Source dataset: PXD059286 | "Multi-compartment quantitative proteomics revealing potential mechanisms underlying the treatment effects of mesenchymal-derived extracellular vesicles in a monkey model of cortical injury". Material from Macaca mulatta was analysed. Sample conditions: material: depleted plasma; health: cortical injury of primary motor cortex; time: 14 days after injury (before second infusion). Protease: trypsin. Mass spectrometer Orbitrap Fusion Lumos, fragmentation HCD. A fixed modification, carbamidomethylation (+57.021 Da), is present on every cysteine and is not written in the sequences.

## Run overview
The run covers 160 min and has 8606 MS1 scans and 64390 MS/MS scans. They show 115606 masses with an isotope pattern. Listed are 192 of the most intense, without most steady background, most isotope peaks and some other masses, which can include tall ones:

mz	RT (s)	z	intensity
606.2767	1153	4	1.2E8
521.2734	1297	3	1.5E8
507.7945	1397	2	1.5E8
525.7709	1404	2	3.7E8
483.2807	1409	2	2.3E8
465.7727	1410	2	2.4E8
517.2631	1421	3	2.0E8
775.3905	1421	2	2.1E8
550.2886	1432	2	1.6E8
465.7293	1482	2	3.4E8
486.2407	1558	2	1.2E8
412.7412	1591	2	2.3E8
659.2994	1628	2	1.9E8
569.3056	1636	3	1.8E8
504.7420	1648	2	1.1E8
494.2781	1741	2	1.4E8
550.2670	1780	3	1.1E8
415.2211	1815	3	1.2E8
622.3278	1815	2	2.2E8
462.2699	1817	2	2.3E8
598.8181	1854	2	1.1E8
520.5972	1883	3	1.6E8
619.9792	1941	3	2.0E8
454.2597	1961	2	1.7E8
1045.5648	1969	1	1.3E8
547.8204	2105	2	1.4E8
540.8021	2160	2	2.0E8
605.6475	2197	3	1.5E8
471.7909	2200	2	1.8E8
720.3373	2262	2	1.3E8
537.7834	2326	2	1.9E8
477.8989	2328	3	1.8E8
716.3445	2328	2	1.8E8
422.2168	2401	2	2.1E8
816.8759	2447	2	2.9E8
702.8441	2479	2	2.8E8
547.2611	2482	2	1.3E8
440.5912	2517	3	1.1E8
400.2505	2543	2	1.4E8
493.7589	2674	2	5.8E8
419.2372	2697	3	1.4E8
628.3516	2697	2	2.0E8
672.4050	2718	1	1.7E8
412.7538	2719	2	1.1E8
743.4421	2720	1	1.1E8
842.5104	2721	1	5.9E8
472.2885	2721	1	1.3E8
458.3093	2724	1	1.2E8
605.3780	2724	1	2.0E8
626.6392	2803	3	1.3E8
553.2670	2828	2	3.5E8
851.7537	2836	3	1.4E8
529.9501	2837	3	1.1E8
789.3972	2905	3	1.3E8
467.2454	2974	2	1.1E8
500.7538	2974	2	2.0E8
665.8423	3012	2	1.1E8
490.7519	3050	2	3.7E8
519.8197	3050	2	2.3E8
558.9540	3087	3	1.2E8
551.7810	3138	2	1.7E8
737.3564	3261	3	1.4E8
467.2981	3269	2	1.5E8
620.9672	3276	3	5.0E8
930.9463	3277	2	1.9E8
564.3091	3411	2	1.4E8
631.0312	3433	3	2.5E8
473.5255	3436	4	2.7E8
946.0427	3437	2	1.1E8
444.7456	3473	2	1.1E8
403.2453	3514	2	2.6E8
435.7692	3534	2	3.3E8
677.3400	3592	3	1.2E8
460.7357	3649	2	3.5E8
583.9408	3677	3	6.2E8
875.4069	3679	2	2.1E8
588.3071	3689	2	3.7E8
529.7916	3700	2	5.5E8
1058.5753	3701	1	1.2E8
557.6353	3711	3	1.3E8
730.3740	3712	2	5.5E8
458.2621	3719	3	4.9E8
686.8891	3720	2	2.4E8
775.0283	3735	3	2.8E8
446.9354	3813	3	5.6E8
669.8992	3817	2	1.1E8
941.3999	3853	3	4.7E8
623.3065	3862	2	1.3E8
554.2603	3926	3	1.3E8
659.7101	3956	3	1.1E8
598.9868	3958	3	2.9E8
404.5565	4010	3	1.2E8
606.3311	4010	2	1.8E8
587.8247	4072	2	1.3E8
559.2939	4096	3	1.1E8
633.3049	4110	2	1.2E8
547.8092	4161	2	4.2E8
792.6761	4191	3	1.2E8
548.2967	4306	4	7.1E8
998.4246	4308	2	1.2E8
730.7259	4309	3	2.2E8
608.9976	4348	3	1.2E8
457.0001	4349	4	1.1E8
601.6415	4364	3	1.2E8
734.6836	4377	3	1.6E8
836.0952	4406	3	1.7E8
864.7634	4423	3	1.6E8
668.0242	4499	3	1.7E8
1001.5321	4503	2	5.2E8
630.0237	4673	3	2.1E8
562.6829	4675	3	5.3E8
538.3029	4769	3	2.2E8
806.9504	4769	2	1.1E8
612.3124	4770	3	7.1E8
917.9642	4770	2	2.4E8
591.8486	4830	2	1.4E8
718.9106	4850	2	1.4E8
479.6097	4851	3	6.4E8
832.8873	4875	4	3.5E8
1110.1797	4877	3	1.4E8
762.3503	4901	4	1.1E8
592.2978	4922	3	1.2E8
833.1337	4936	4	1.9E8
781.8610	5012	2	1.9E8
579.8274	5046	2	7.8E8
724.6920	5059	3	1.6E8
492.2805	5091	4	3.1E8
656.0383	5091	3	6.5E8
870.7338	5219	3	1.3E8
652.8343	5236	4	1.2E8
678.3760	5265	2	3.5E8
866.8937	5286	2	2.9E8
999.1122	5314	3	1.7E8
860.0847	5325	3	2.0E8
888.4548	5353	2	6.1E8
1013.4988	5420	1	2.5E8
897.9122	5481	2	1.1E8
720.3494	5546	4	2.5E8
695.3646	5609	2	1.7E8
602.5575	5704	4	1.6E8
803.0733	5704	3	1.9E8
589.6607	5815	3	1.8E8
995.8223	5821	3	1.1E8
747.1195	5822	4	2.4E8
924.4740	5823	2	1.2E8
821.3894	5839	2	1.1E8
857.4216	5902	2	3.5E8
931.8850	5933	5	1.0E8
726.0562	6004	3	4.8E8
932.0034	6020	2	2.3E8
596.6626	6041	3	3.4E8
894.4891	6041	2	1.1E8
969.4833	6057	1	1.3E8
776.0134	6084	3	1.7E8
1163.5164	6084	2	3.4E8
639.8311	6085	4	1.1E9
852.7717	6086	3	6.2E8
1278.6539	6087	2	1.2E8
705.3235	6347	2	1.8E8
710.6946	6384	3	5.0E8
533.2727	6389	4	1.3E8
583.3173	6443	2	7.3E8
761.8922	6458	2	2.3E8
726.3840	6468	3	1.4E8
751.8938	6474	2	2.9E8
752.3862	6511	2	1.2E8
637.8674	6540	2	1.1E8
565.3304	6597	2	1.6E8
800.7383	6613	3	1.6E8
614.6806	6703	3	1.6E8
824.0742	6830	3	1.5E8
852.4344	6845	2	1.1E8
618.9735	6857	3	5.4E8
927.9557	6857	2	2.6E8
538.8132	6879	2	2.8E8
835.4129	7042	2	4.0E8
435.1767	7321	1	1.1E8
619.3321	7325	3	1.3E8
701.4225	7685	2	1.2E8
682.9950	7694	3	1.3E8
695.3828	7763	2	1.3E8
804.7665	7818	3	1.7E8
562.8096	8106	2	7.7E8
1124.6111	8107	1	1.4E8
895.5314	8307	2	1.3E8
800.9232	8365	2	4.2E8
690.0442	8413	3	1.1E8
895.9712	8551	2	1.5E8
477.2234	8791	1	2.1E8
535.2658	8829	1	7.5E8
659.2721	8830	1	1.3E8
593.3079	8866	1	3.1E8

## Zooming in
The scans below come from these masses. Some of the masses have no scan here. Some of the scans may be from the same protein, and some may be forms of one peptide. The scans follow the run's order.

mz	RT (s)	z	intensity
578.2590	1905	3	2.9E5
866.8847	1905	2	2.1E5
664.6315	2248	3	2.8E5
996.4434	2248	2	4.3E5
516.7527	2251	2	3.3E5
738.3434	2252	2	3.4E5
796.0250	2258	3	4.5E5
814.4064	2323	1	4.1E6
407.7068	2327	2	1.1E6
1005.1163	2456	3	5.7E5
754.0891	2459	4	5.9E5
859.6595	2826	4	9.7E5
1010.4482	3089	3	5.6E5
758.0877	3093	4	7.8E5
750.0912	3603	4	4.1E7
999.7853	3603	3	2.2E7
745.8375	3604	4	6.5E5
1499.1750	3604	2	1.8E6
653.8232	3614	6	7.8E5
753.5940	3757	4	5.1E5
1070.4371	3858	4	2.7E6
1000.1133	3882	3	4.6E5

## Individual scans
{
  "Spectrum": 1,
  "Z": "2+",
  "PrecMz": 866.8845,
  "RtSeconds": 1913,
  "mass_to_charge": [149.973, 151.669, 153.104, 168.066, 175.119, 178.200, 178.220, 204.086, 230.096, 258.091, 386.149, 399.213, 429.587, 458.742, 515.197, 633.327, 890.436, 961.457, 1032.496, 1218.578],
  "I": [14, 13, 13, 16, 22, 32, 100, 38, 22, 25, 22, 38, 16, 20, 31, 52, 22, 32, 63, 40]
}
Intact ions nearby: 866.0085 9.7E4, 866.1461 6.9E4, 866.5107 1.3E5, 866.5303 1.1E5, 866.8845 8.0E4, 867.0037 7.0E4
Peak labels: 175.119 y1; 230.096 a2; 258.091 b2; 386.149 b3; 399.213 y3; 515.197 b4; 633.327 y5; 890.436 y7; 961.457 y8; 1032.496 y9; 1218.578 y10
Assignment: PCQEWAAQEPHSHR [almost certain]

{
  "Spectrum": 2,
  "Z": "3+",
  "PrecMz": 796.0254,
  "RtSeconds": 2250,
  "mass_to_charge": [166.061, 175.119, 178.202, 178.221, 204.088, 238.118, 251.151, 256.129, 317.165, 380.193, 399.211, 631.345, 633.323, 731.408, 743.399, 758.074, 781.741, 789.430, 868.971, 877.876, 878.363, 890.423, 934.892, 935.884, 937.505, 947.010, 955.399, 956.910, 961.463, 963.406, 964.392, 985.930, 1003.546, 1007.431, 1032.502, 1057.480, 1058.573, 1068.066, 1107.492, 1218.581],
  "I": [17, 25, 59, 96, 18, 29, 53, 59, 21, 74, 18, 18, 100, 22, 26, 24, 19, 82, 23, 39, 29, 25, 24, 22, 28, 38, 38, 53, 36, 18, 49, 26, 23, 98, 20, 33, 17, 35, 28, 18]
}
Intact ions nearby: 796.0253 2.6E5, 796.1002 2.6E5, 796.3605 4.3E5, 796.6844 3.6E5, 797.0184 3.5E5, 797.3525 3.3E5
Relative to scan 1, this peptide measures about 653.30 Da heavier. The peaks in common include that scan's y1, y3, y5, y7, y8, y9 and y10.
Peak labels: 175.119 y1; 256.129 b3-H2O; 317.165 y5²⁺; 399.211 y3; 633.323 y5; 877.876 y14²⁺; 890.423 y7; 956.910 y16²⁺; 961.463 y8; 1007.431 y17²⁺; 1032.502 y9; 1107.492 y19²⁺; 1218.581 y10
Assignment: ATTVTGTPCQEWAAQEPHSHR + a sodium ion in place of a proton (+21.982 Da) (site open) [highly likely]

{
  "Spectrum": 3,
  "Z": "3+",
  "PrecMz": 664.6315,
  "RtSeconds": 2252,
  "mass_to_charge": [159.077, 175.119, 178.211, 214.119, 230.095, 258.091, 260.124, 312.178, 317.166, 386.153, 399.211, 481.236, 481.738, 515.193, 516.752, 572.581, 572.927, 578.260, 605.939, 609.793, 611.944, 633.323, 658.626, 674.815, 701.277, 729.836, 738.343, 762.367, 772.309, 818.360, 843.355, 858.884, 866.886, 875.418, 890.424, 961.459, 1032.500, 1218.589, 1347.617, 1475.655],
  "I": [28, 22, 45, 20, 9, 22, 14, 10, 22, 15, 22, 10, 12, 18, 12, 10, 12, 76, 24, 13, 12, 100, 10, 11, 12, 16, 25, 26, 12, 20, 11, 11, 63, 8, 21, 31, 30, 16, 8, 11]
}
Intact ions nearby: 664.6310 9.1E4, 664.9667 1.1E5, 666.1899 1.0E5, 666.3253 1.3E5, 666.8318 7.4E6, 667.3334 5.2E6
Against scan 1, this peptide measures about 259.12 Da heavier. The peaks in common include scan 1's y1, y3, y5, y7, y8, y9 and y10.
Peak labels: 159.077 b2; 175.119 y1; 230.095 internal PC-CO; 258.091 internal PC; 260.124 b3; 312.178 y2; 317.166 y5²⁺; 386.153 internal PCQ; 399.211 y3; 481.236 y8²⁺; 481.738 y8²⁺+i; 515.193 internal PCQE; 516.752 y9²⁺; 578.260 y14³⁺; 609.793 y10²⁺; 611.944 y15³⁺; 633.323 y5; 658.626 parent-H2O³⁺; 701.277 internal PCQEW; 729.836 y12-NH3²⁺; 738.343 y12²⁺; 762.367 y6; 772.309 internal PCQEWA; 818.360 y13²⁺; 866.886 y14²⁺; 890.424 y7; 961.459 y8; 1032.500 y9; 1218.589 y10; 1347.617 y11
Assignment: TGTPCQEWAAQEPHSHR [almost certain]

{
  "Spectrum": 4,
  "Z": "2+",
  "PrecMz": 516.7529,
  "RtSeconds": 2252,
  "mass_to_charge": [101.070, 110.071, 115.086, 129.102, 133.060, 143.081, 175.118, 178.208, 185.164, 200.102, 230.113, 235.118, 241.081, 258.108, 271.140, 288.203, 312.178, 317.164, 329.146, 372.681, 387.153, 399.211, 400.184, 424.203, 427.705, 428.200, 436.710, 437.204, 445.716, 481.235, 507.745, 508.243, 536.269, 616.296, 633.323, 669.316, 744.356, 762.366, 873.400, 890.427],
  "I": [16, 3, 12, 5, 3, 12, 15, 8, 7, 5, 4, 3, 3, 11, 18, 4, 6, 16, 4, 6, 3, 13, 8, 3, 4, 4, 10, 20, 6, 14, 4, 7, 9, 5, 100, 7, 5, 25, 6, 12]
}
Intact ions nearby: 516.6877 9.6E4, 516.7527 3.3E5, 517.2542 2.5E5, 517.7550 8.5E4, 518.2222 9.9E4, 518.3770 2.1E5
Against scan 1, the neutral mass is about 700.26 Da lighter. The peaks in common include that scan's y1, y3, y5 and y7.
Peak labels: 101.070 imm(Q); 110.071 imm(H); 115.086 a2; 143.081 b2; 175.118 y1; 200.102 internal AQ; 230.113 internal QE-CO; 235.118 internal PH; 258.108 internal QE; 271.140 b3; 312.178 y2; 317.164 y5²⁺; 329.146 internal AQE; 372.681 y6-H2O²⁺; 399.211 y3; 400.184 b4; 436.710 y7-H2O²⁺; 437.204 y7-NH3²⁺; 445.716 y7²⁺; 481.235 y8²⁺; 507.745 parent-H2O²⁺; 508.243 parent-NH3²⁺; 536.269 y4; 616.296 y5-NH3; 633.323 y5; 744.356 y6-H2O; 762.366 y6; 873.400 y7-NH3; 890.427 y7
Assignment: AAQEPHSHR [almost certain]

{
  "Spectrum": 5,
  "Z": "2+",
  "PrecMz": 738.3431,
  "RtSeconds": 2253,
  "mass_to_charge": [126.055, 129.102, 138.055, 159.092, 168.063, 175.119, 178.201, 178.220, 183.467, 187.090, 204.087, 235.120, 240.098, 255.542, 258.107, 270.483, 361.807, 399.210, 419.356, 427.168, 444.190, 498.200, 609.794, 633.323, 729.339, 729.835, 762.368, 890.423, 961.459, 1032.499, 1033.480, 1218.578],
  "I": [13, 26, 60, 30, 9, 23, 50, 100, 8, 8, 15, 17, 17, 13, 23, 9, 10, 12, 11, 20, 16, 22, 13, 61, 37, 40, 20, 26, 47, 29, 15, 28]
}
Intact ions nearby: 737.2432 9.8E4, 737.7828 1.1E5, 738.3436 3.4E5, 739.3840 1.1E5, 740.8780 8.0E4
Relative to scan 1, this peptide measures about 257.08 Da lighter. The peaks in common include scan 1's y1, y3, y5, y7, y8, y9 and y10. Moved by the same mass: scan 1's b4 to 258.107 (b2 here).
Peak labels: 159.092 imm(W); 175.119 y1; 235.120 internal PH; 240.098 b2-H2O; 258.107 b2; 399.210 y3; 427.168 b3-NH3; 444.190 b3; 498.200 b4-NH3; 609.794 y10²⁺; 633.323 y5; 729.339 parent-H2O²⁺; 729.835 parent-NH3²⁺; 762.368 y6; 890.423 y7; 961.459 y8; 1032.499 y9; 1218.578 y10
Assignment: QEWAAQEPHSHR [almost certain]

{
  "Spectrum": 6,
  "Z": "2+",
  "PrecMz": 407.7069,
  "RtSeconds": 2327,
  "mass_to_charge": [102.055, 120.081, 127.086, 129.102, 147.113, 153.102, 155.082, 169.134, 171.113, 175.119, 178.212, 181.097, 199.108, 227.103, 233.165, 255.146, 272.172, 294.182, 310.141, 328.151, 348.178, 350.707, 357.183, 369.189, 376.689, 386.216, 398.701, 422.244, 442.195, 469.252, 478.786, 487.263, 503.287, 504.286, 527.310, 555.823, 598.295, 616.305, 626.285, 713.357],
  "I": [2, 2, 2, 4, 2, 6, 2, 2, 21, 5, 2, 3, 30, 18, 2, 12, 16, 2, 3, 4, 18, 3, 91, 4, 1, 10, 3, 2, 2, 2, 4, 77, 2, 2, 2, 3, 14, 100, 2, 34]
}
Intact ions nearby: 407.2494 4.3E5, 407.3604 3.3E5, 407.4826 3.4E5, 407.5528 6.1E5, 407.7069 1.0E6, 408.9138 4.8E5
Peak labels: 102.055 imm(E); 171.113 a2; 175.119 y1; 181.097 b2-H2O; 199.108 b2; 227.103 internal PE; 255.146 y2-NH3; 272.172 y2; 310.141 b3-H2O; 328.151 b3; 348.178 y6-H2O²⁺; 357.183 y6²⁺; 369.189 y3-NH3; 386.216 y3; 398.701 parent-H2O²⁺; 442.195 internal PETN; 469.252 y4-H2O; 487.263 y4; 598.295 y5-H2O; 616.305 y5; 713.357 y6
Assignment: TPETNPR [almost certain]

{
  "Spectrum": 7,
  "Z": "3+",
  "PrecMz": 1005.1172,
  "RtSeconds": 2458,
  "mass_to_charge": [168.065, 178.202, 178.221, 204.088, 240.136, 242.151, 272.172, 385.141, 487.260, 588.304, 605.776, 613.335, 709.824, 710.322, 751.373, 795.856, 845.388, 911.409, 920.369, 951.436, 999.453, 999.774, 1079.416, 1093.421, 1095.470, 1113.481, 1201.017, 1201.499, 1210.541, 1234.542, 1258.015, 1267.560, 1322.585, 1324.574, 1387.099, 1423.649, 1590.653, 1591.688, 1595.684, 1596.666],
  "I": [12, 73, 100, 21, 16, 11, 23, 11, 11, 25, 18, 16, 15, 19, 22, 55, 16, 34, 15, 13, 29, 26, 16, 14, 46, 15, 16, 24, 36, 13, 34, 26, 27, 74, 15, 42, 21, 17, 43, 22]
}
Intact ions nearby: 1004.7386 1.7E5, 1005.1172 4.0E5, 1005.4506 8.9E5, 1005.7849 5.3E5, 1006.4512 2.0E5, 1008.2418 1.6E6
Peak labels: 242.151 b3; 272.172 y2; 487.260 y4; 588.304 y5; 605.776 y9²⁺; 613.335 b6; 709.824 b12²⁺; 710.322 b12²⁺+i; 751.373 y6; 795.856 b14²⁺; 845.388 b15²⁺; 911.409 y7; 999.453 parent-NH3³⁺; 1095.470 y8-H2O; 1113.481 y8; 1201.017 y20²⁺; 1210.541 y9; 1258.015 y21²⁺; 1267.560 y10; 1324.574 y11; 1423.649 y12; 1595.684 y14
Assignment: AGLEKNYCRNPDGDVGGPW(+15.99)CYTTNPR [highly likely]

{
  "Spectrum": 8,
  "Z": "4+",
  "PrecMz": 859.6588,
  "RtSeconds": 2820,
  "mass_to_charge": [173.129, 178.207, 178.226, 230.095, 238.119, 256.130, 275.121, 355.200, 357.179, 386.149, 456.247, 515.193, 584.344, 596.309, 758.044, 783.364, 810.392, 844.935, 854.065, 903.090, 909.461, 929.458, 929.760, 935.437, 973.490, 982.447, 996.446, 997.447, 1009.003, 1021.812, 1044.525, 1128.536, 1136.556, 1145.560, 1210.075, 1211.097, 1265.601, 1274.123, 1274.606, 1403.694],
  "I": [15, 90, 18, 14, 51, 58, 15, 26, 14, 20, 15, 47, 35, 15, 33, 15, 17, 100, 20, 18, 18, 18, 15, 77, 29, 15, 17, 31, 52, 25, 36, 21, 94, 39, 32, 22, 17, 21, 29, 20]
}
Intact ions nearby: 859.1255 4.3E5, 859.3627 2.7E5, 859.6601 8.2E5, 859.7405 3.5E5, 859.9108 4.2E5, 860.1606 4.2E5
Peak labels: 256.130 b3-H2O; 355.200 b4-H2O; 357.179 y6²⁺; 386.149 internal PCQ; 456.247 b5-H2O; 515.193 internal PCQE; 844.935 y14²⁺; 903.090 y22³⁺; 909.461 y15²⁺; 935.437 y23³⁺; 973.490 y16²⁺; 982.447 b18-H2O²⁺; 1009.003 y17²⁺; 1021.812 y26³⁺; 1044.525 y18²⁺; 1136.556 y19-H2O²⁺; 1145.560 y19²⁺; 1210.075 y20²⁺; 1265.601 y21-NH3²⁺; 1274.123 y21²⁺
Assignment: ATTVTGTPCQEW(+15.99)AAQEPHSHRIFTPETNPR [about even]

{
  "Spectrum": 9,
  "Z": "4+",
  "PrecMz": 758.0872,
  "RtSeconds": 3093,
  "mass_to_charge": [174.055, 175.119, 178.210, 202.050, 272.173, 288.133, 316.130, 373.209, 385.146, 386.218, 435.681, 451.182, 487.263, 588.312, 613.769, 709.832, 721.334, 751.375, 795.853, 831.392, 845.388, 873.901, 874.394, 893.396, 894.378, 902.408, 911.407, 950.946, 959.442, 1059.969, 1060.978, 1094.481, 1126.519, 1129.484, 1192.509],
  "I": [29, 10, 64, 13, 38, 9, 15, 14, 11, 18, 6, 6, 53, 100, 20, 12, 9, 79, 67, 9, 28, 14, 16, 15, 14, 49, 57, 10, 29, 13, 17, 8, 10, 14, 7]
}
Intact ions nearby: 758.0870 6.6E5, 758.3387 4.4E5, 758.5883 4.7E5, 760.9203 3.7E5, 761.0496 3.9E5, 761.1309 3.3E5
Relative to scan 7, this peptide measures about 15.99 Da heavier. The peaks in common include scan 7's b12²⁺, b14²⁺, b15²⁺, y2, y4, y5, y6 and y7. Shifted by that mass, divided by the ion's charge: that scan's y8 to 1129.484, y9²⁺ to 613.769.
Peak labels: 175.119 y1; 272.173 y2; 288.133 internal PW(+31.99)-CO; 316.130 internal PW(+31.99); 386.218 y3; 487.263 y4; 588.312 y5; 613.769 y9²⁺; 709.832 b12²⁺; 751.375 y6; 795.853 b14²⁺; 845.388 b15²⁺; 873.901 b16²⁺; 893.396 y7-H2O; 894.378 y7-NH3; 902.408 b17²⁺; 911.407 y7; 1059.969 b19²⁺; 1129.484 y8
Assignment: AGLEKNYCRNPDGDVGGPW(+31.99)CYTTNPR [highly likely]

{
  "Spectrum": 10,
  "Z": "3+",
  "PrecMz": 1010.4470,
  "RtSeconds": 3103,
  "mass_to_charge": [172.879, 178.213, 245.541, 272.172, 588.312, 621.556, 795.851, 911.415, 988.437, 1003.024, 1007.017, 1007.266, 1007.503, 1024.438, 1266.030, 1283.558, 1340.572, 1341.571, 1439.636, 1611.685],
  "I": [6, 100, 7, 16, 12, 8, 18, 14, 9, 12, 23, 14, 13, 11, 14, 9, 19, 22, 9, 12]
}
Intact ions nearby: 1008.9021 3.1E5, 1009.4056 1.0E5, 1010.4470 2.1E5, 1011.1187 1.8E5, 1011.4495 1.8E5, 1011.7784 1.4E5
Peak labels: 272.172 y2; 588.312 y5; 795.851 b14²⁺; 911.415 y7; 1266.030 y21²⁺; 1283.558 y10; 1340.572 y11; 1341.571 y11+i; 1439.636 y12; 1611.685 y14
Assignment: AGLEKNYCRNPDGDVGGPW(+31.99)CYTTNPR [less likely]

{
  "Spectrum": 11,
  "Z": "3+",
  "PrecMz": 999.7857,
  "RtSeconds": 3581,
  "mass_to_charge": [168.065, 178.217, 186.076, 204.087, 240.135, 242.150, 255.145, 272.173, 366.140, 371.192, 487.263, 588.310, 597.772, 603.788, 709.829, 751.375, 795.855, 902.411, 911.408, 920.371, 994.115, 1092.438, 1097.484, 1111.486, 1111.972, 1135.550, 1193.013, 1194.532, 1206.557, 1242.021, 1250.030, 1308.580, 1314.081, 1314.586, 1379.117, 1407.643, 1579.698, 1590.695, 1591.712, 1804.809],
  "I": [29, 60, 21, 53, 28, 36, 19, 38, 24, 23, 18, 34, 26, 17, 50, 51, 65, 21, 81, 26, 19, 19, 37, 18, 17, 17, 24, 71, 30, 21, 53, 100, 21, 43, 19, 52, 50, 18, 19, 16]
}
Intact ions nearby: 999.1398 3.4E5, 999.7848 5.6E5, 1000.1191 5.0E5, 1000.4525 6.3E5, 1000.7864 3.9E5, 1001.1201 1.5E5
Compared with scan 7, this peptide measures about 15.99 Da lighter. Shared peaks include that scan's b3, b12²⁺, b14²⁺, y2, y4, y5, y6 and y7. Moved by the same mass, divided by the ion's charge: that scan's y8 to 1097.484, y9 to 1194.532, y9²⁺ to 597.772, y11 to 1308.580, y12 to 1407.643.
Peak labels: 242.150 b3; 255.145 y2-NH3; 272.173 y2; 371.192 b4; 487.263 y4; 588.310 y5; 597.772 y9²⁺; 603.788 b10²⁺; 709.829 b12²⁺; 751.375 y6; 795.855 b14²⁺; 902.411 b17²⁺; 911.408 y7; 994.115 parent-NH3³⁺; 1097.484 y8; 1111.486 y19²⁺; 1193.013 y20²⁺; 1194.532 y9; 1250.030 y21²⁺; 1308.580 y11; 1314.081 y22²⁺; 1314.586 y22²⁺+i; 1407.643 y12; 1579.698 y14; 1590.695 b14
Assignment: AGLEKNYCRNPDGDVGGPWCYTTNPR [almost certain]

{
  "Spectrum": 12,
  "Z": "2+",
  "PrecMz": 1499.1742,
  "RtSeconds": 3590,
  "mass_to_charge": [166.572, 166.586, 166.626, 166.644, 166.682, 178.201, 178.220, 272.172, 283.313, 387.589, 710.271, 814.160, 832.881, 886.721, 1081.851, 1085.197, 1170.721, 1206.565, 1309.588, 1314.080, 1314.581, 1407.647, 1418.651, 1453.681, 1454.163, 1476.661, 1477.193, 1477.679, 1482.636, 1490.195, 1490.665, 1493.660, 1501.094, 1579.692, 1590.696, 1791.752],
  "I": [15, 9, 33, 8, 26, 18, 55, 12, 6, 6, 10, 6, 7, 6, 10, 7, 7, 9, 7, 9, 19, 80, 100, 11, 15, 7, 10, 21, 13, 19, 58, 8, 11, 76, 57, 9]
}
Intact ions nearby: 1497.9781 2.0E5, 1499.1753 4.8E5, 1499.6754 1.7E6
Same neutral mass as scan 11, at another charge and at about the same time. Recurring here: that scan's b14, y2, y12, y14 and y22²⁺.
Peak labels: 272.172 y2; 1206.565 b10; 1314.080 y22²⁺; 1314.581 y22²⁺+i; 1407.647 y12; 1418.651 b12; 1490.665 parent-NH3²⁺; 1579.692 y14; 1590.696 b14
Assignment: AGLEKNYCRNPDGDVGGPWCYTTNPR [about even]

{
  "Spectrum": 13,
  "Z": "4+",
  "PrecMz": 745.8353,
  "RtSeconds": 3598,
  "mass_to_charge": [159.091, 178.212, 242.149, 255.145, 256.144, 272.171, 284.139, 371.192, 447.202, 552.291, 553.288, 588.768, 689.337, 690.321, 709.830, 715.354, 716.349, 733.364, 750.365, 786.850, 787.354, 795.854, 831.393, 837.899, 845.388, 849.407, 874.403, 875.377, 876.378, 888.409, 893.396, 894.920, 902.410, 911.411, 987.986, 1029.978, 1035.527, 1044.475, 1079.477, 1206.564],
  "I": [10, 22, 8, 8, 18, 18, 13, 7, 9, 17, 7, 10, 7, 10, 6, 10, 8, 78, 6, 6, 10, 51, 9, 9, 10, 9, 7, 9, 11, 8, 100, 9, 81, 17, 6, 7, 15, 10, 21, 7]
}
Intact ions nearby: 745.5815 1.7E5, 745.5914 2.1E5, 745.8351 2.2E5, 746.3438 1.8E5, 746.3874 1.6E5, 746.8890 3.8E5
Peak labels: -
Assignment: none found

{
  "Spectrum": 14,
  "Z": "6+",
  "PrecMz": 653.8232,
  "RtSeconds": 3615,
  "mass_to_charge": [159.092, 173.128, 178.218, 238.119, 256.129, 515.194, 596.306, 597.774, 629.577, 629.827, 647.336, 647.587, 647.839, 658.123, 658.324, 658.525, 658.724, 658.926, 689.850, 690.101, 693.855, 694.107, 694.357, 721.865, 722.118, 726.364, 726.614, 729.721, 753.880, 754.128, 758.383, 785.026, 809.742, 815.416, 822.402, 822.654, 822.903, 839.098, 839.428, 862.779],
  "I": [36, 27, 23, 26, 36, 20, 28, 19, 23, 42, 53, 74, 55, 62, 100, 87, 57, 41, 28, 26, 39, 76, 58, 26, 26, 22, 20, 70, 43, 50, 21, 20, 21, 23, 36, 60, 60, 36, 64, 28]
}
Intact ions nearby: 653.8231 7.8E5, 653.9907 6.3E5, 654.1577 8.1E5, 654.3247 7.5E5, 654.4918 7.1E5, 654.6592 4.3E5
Peak labels: 159.092 imm(W); 256.129 b3-H2O; 647.839 y12-H2O²⁺; 721.865 y13-NH3²⁺; 729.721 y19³⁺; 815.416 y21³⁺; 839.098 y22³⁺; 839.428 y22³⁺+i; 862.779 y23³⁺
Assignment: ATTVTGTPCQEWAAQEPHSHRIFTPETNPRAGLEK [about even]

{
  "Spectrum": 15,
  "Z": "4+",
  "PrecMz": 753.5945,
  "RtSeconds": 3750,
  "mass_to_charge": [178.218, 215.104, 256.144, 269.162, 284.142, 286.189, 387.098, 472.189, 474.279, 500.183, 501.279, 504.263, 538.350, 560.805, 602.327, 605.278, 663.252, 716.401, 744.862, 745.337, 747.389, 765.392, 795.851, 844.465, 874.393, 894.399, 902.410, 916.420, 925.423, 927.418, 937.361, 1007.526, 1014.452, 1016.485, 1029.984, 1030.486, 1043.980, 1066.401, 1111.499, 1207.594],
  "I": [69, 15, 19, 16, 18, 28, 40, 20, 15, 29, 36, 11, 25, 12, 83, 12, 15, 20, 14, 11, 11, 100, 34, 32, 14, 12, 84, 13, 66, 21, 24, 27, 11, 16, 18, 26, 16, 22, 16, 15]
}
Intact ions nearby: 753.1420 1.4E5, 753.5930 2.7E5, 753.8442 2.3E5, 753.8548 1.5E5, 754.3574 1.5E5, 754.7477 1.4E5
Peak labels: 215.104 internal DV; 256.144 internal PW-CO; 269.162 y2-NH3; 284.142 internal PW; 286.189 y2; 501.279 y4; 602.327 y5; 765.392 y6; 795.851 b14²⁺; 894.399 y16-H2O²⁺; 902.410 b17²⁺; 925.423 y7; 1043.980 b19²⁺; 1111.499 y8
Assignment: AGLEKNYCRNPDGDVGGPWCYTTNPR(+14.02) [about even]

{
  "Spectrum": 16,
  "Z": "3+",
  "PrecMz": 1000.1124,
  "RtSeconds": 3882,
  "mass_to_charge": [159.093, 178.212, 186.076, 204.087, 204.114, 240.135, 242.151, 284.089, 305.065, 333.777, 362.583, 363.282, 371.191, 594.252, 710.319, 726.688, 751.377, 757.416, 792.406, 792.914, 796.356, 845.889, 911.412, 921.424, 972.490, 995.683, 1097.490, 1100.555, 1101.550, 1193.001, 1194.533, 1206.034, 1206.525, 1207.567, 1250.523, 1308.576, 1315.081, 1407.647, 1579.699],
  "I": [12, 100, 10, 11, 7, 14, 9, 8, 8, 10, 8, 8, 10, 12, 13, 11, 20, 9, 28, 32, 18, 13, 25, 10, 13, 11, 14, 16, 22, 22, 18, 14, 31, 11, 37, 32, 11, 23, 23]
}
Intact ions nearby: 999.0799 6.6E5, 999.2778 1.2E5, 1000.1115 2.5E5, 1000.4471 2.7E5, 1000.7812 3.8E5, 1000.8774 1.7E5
Against scan 11, this peptide measures about 0.98 Da heavier. Shared peaks include scan 11's y6, y7, y8, y9, y11, y12, y14 and y20²⁺. Shifted by that mass, divided by the ion's charge: scan 11's b12²⁺ to 710.319, b14²⁺ to 796.356, y21²⁺ to 1250.523.
Peak labels: 159.093 imm(W); 242.151 b3; 371.191 b4; 710.319 b12²⁺; 751.377 y6; 796.356 b14²⁺; 845.889 b15²⁺; 911.412 y7; 1097.490 y8; 1193.001 y20²⁺; 1194.533 y9; 1206.034 b21²⁺; 1207.567 b10; 1250.523 y21²⁺; 1308.576 y11; 1407.647 y12; 1579.699 y14
Assignment: AGLEKN(+0.98)YCRNPDGDVGGPWCYTTNPR [more likely than not]; AGLEKNYCRN(+0.98)PDGDVGGPWCYTTNPR [less likely]
Too few site-determining ions to place the modification firmly.

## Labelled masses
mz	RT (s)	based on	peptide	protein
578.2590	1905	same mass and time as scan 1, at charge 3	PCQEWAAQEPHSHR	PLG
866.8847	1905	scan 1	PCQEWAAQEPHSHR	PLG
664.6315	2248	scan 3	TGTPCQEWAAQEPHSHR	PLG
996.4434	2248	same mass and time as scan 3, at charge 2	TGTPCQEWAAQEPHSHR	PLG
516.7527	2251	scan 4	AAQEPHSHR	PLG
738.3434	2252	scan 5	QEWAAQEPHSHR	PLG
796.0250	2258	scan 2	ATTVTGTPCQEWAAQEPHSHR with a sodium ion in place of a proton (+21.982 Da); the site is not settled	PLG
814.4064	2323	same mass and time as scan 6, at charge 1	TPETNPR	PLG
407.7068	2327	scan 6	TPETNPR	PLG
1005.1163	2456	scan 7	AGLEKNYCRNPDGDVGGPW(+15.99)CYTTNPR	PLG
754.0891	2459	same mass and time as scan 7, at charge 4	AGLEKNYCRNPDGDVGGPW(+15.99)CYTTNPR	PLG
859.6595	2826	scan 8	ATTVTGTPCQEW(+15.99)AAQEPHSHRIFTPETNPR (only a guess)	PLG, if the peptide is right
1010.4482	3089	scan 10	AGLEKNYCRNPDGDVGGPW(+31.99)CYTTNPR (only a guess)	PLG, if the peptide is right
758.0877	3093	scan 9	AGLEKNYCRNPDGDVGGPW(+31.99)CYTTNPR	PLG
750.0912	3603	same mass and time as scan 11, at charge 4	AGLEKNYCRNPDGDVGGPWCYTTNPR	PLG
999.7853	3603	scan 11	AGLEKNYCRNPDGDVGGPWCYTTNPR	PLG
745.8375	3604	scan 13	unassigned	-
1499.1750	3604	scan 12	AGLEKNYCRNPDGDVGGPWCYTTNPR (uncertain)	PLG, if the peptide is right
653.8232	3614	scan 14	ATTVTGTPCQEWAAQEPHSHRIFTPETNPRAGLEK (uncertain)	PLG, if the peptide is right
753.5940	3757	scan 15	AGLEKNYCRNPDGDVGGPWCYTTNPR(+14.02) (only a guess)	PLG, if the peptide is right
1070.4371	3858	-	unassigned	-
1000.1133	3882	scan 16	AGLEKN(+0.98)YCRNPDGDVGGPWCYTTNPR (site uncertain)	PLG

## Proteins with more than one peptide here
- Scans 1, 2, 3, 4, 5, 6, 7, 9, 11 and 16: 7 peptides of Plasminogen (PLG, P12545). These scans cover residues 494-514 and 517-549 of its 810 residues. Scans 8, 10, 12, 14 and 15 may belong here too.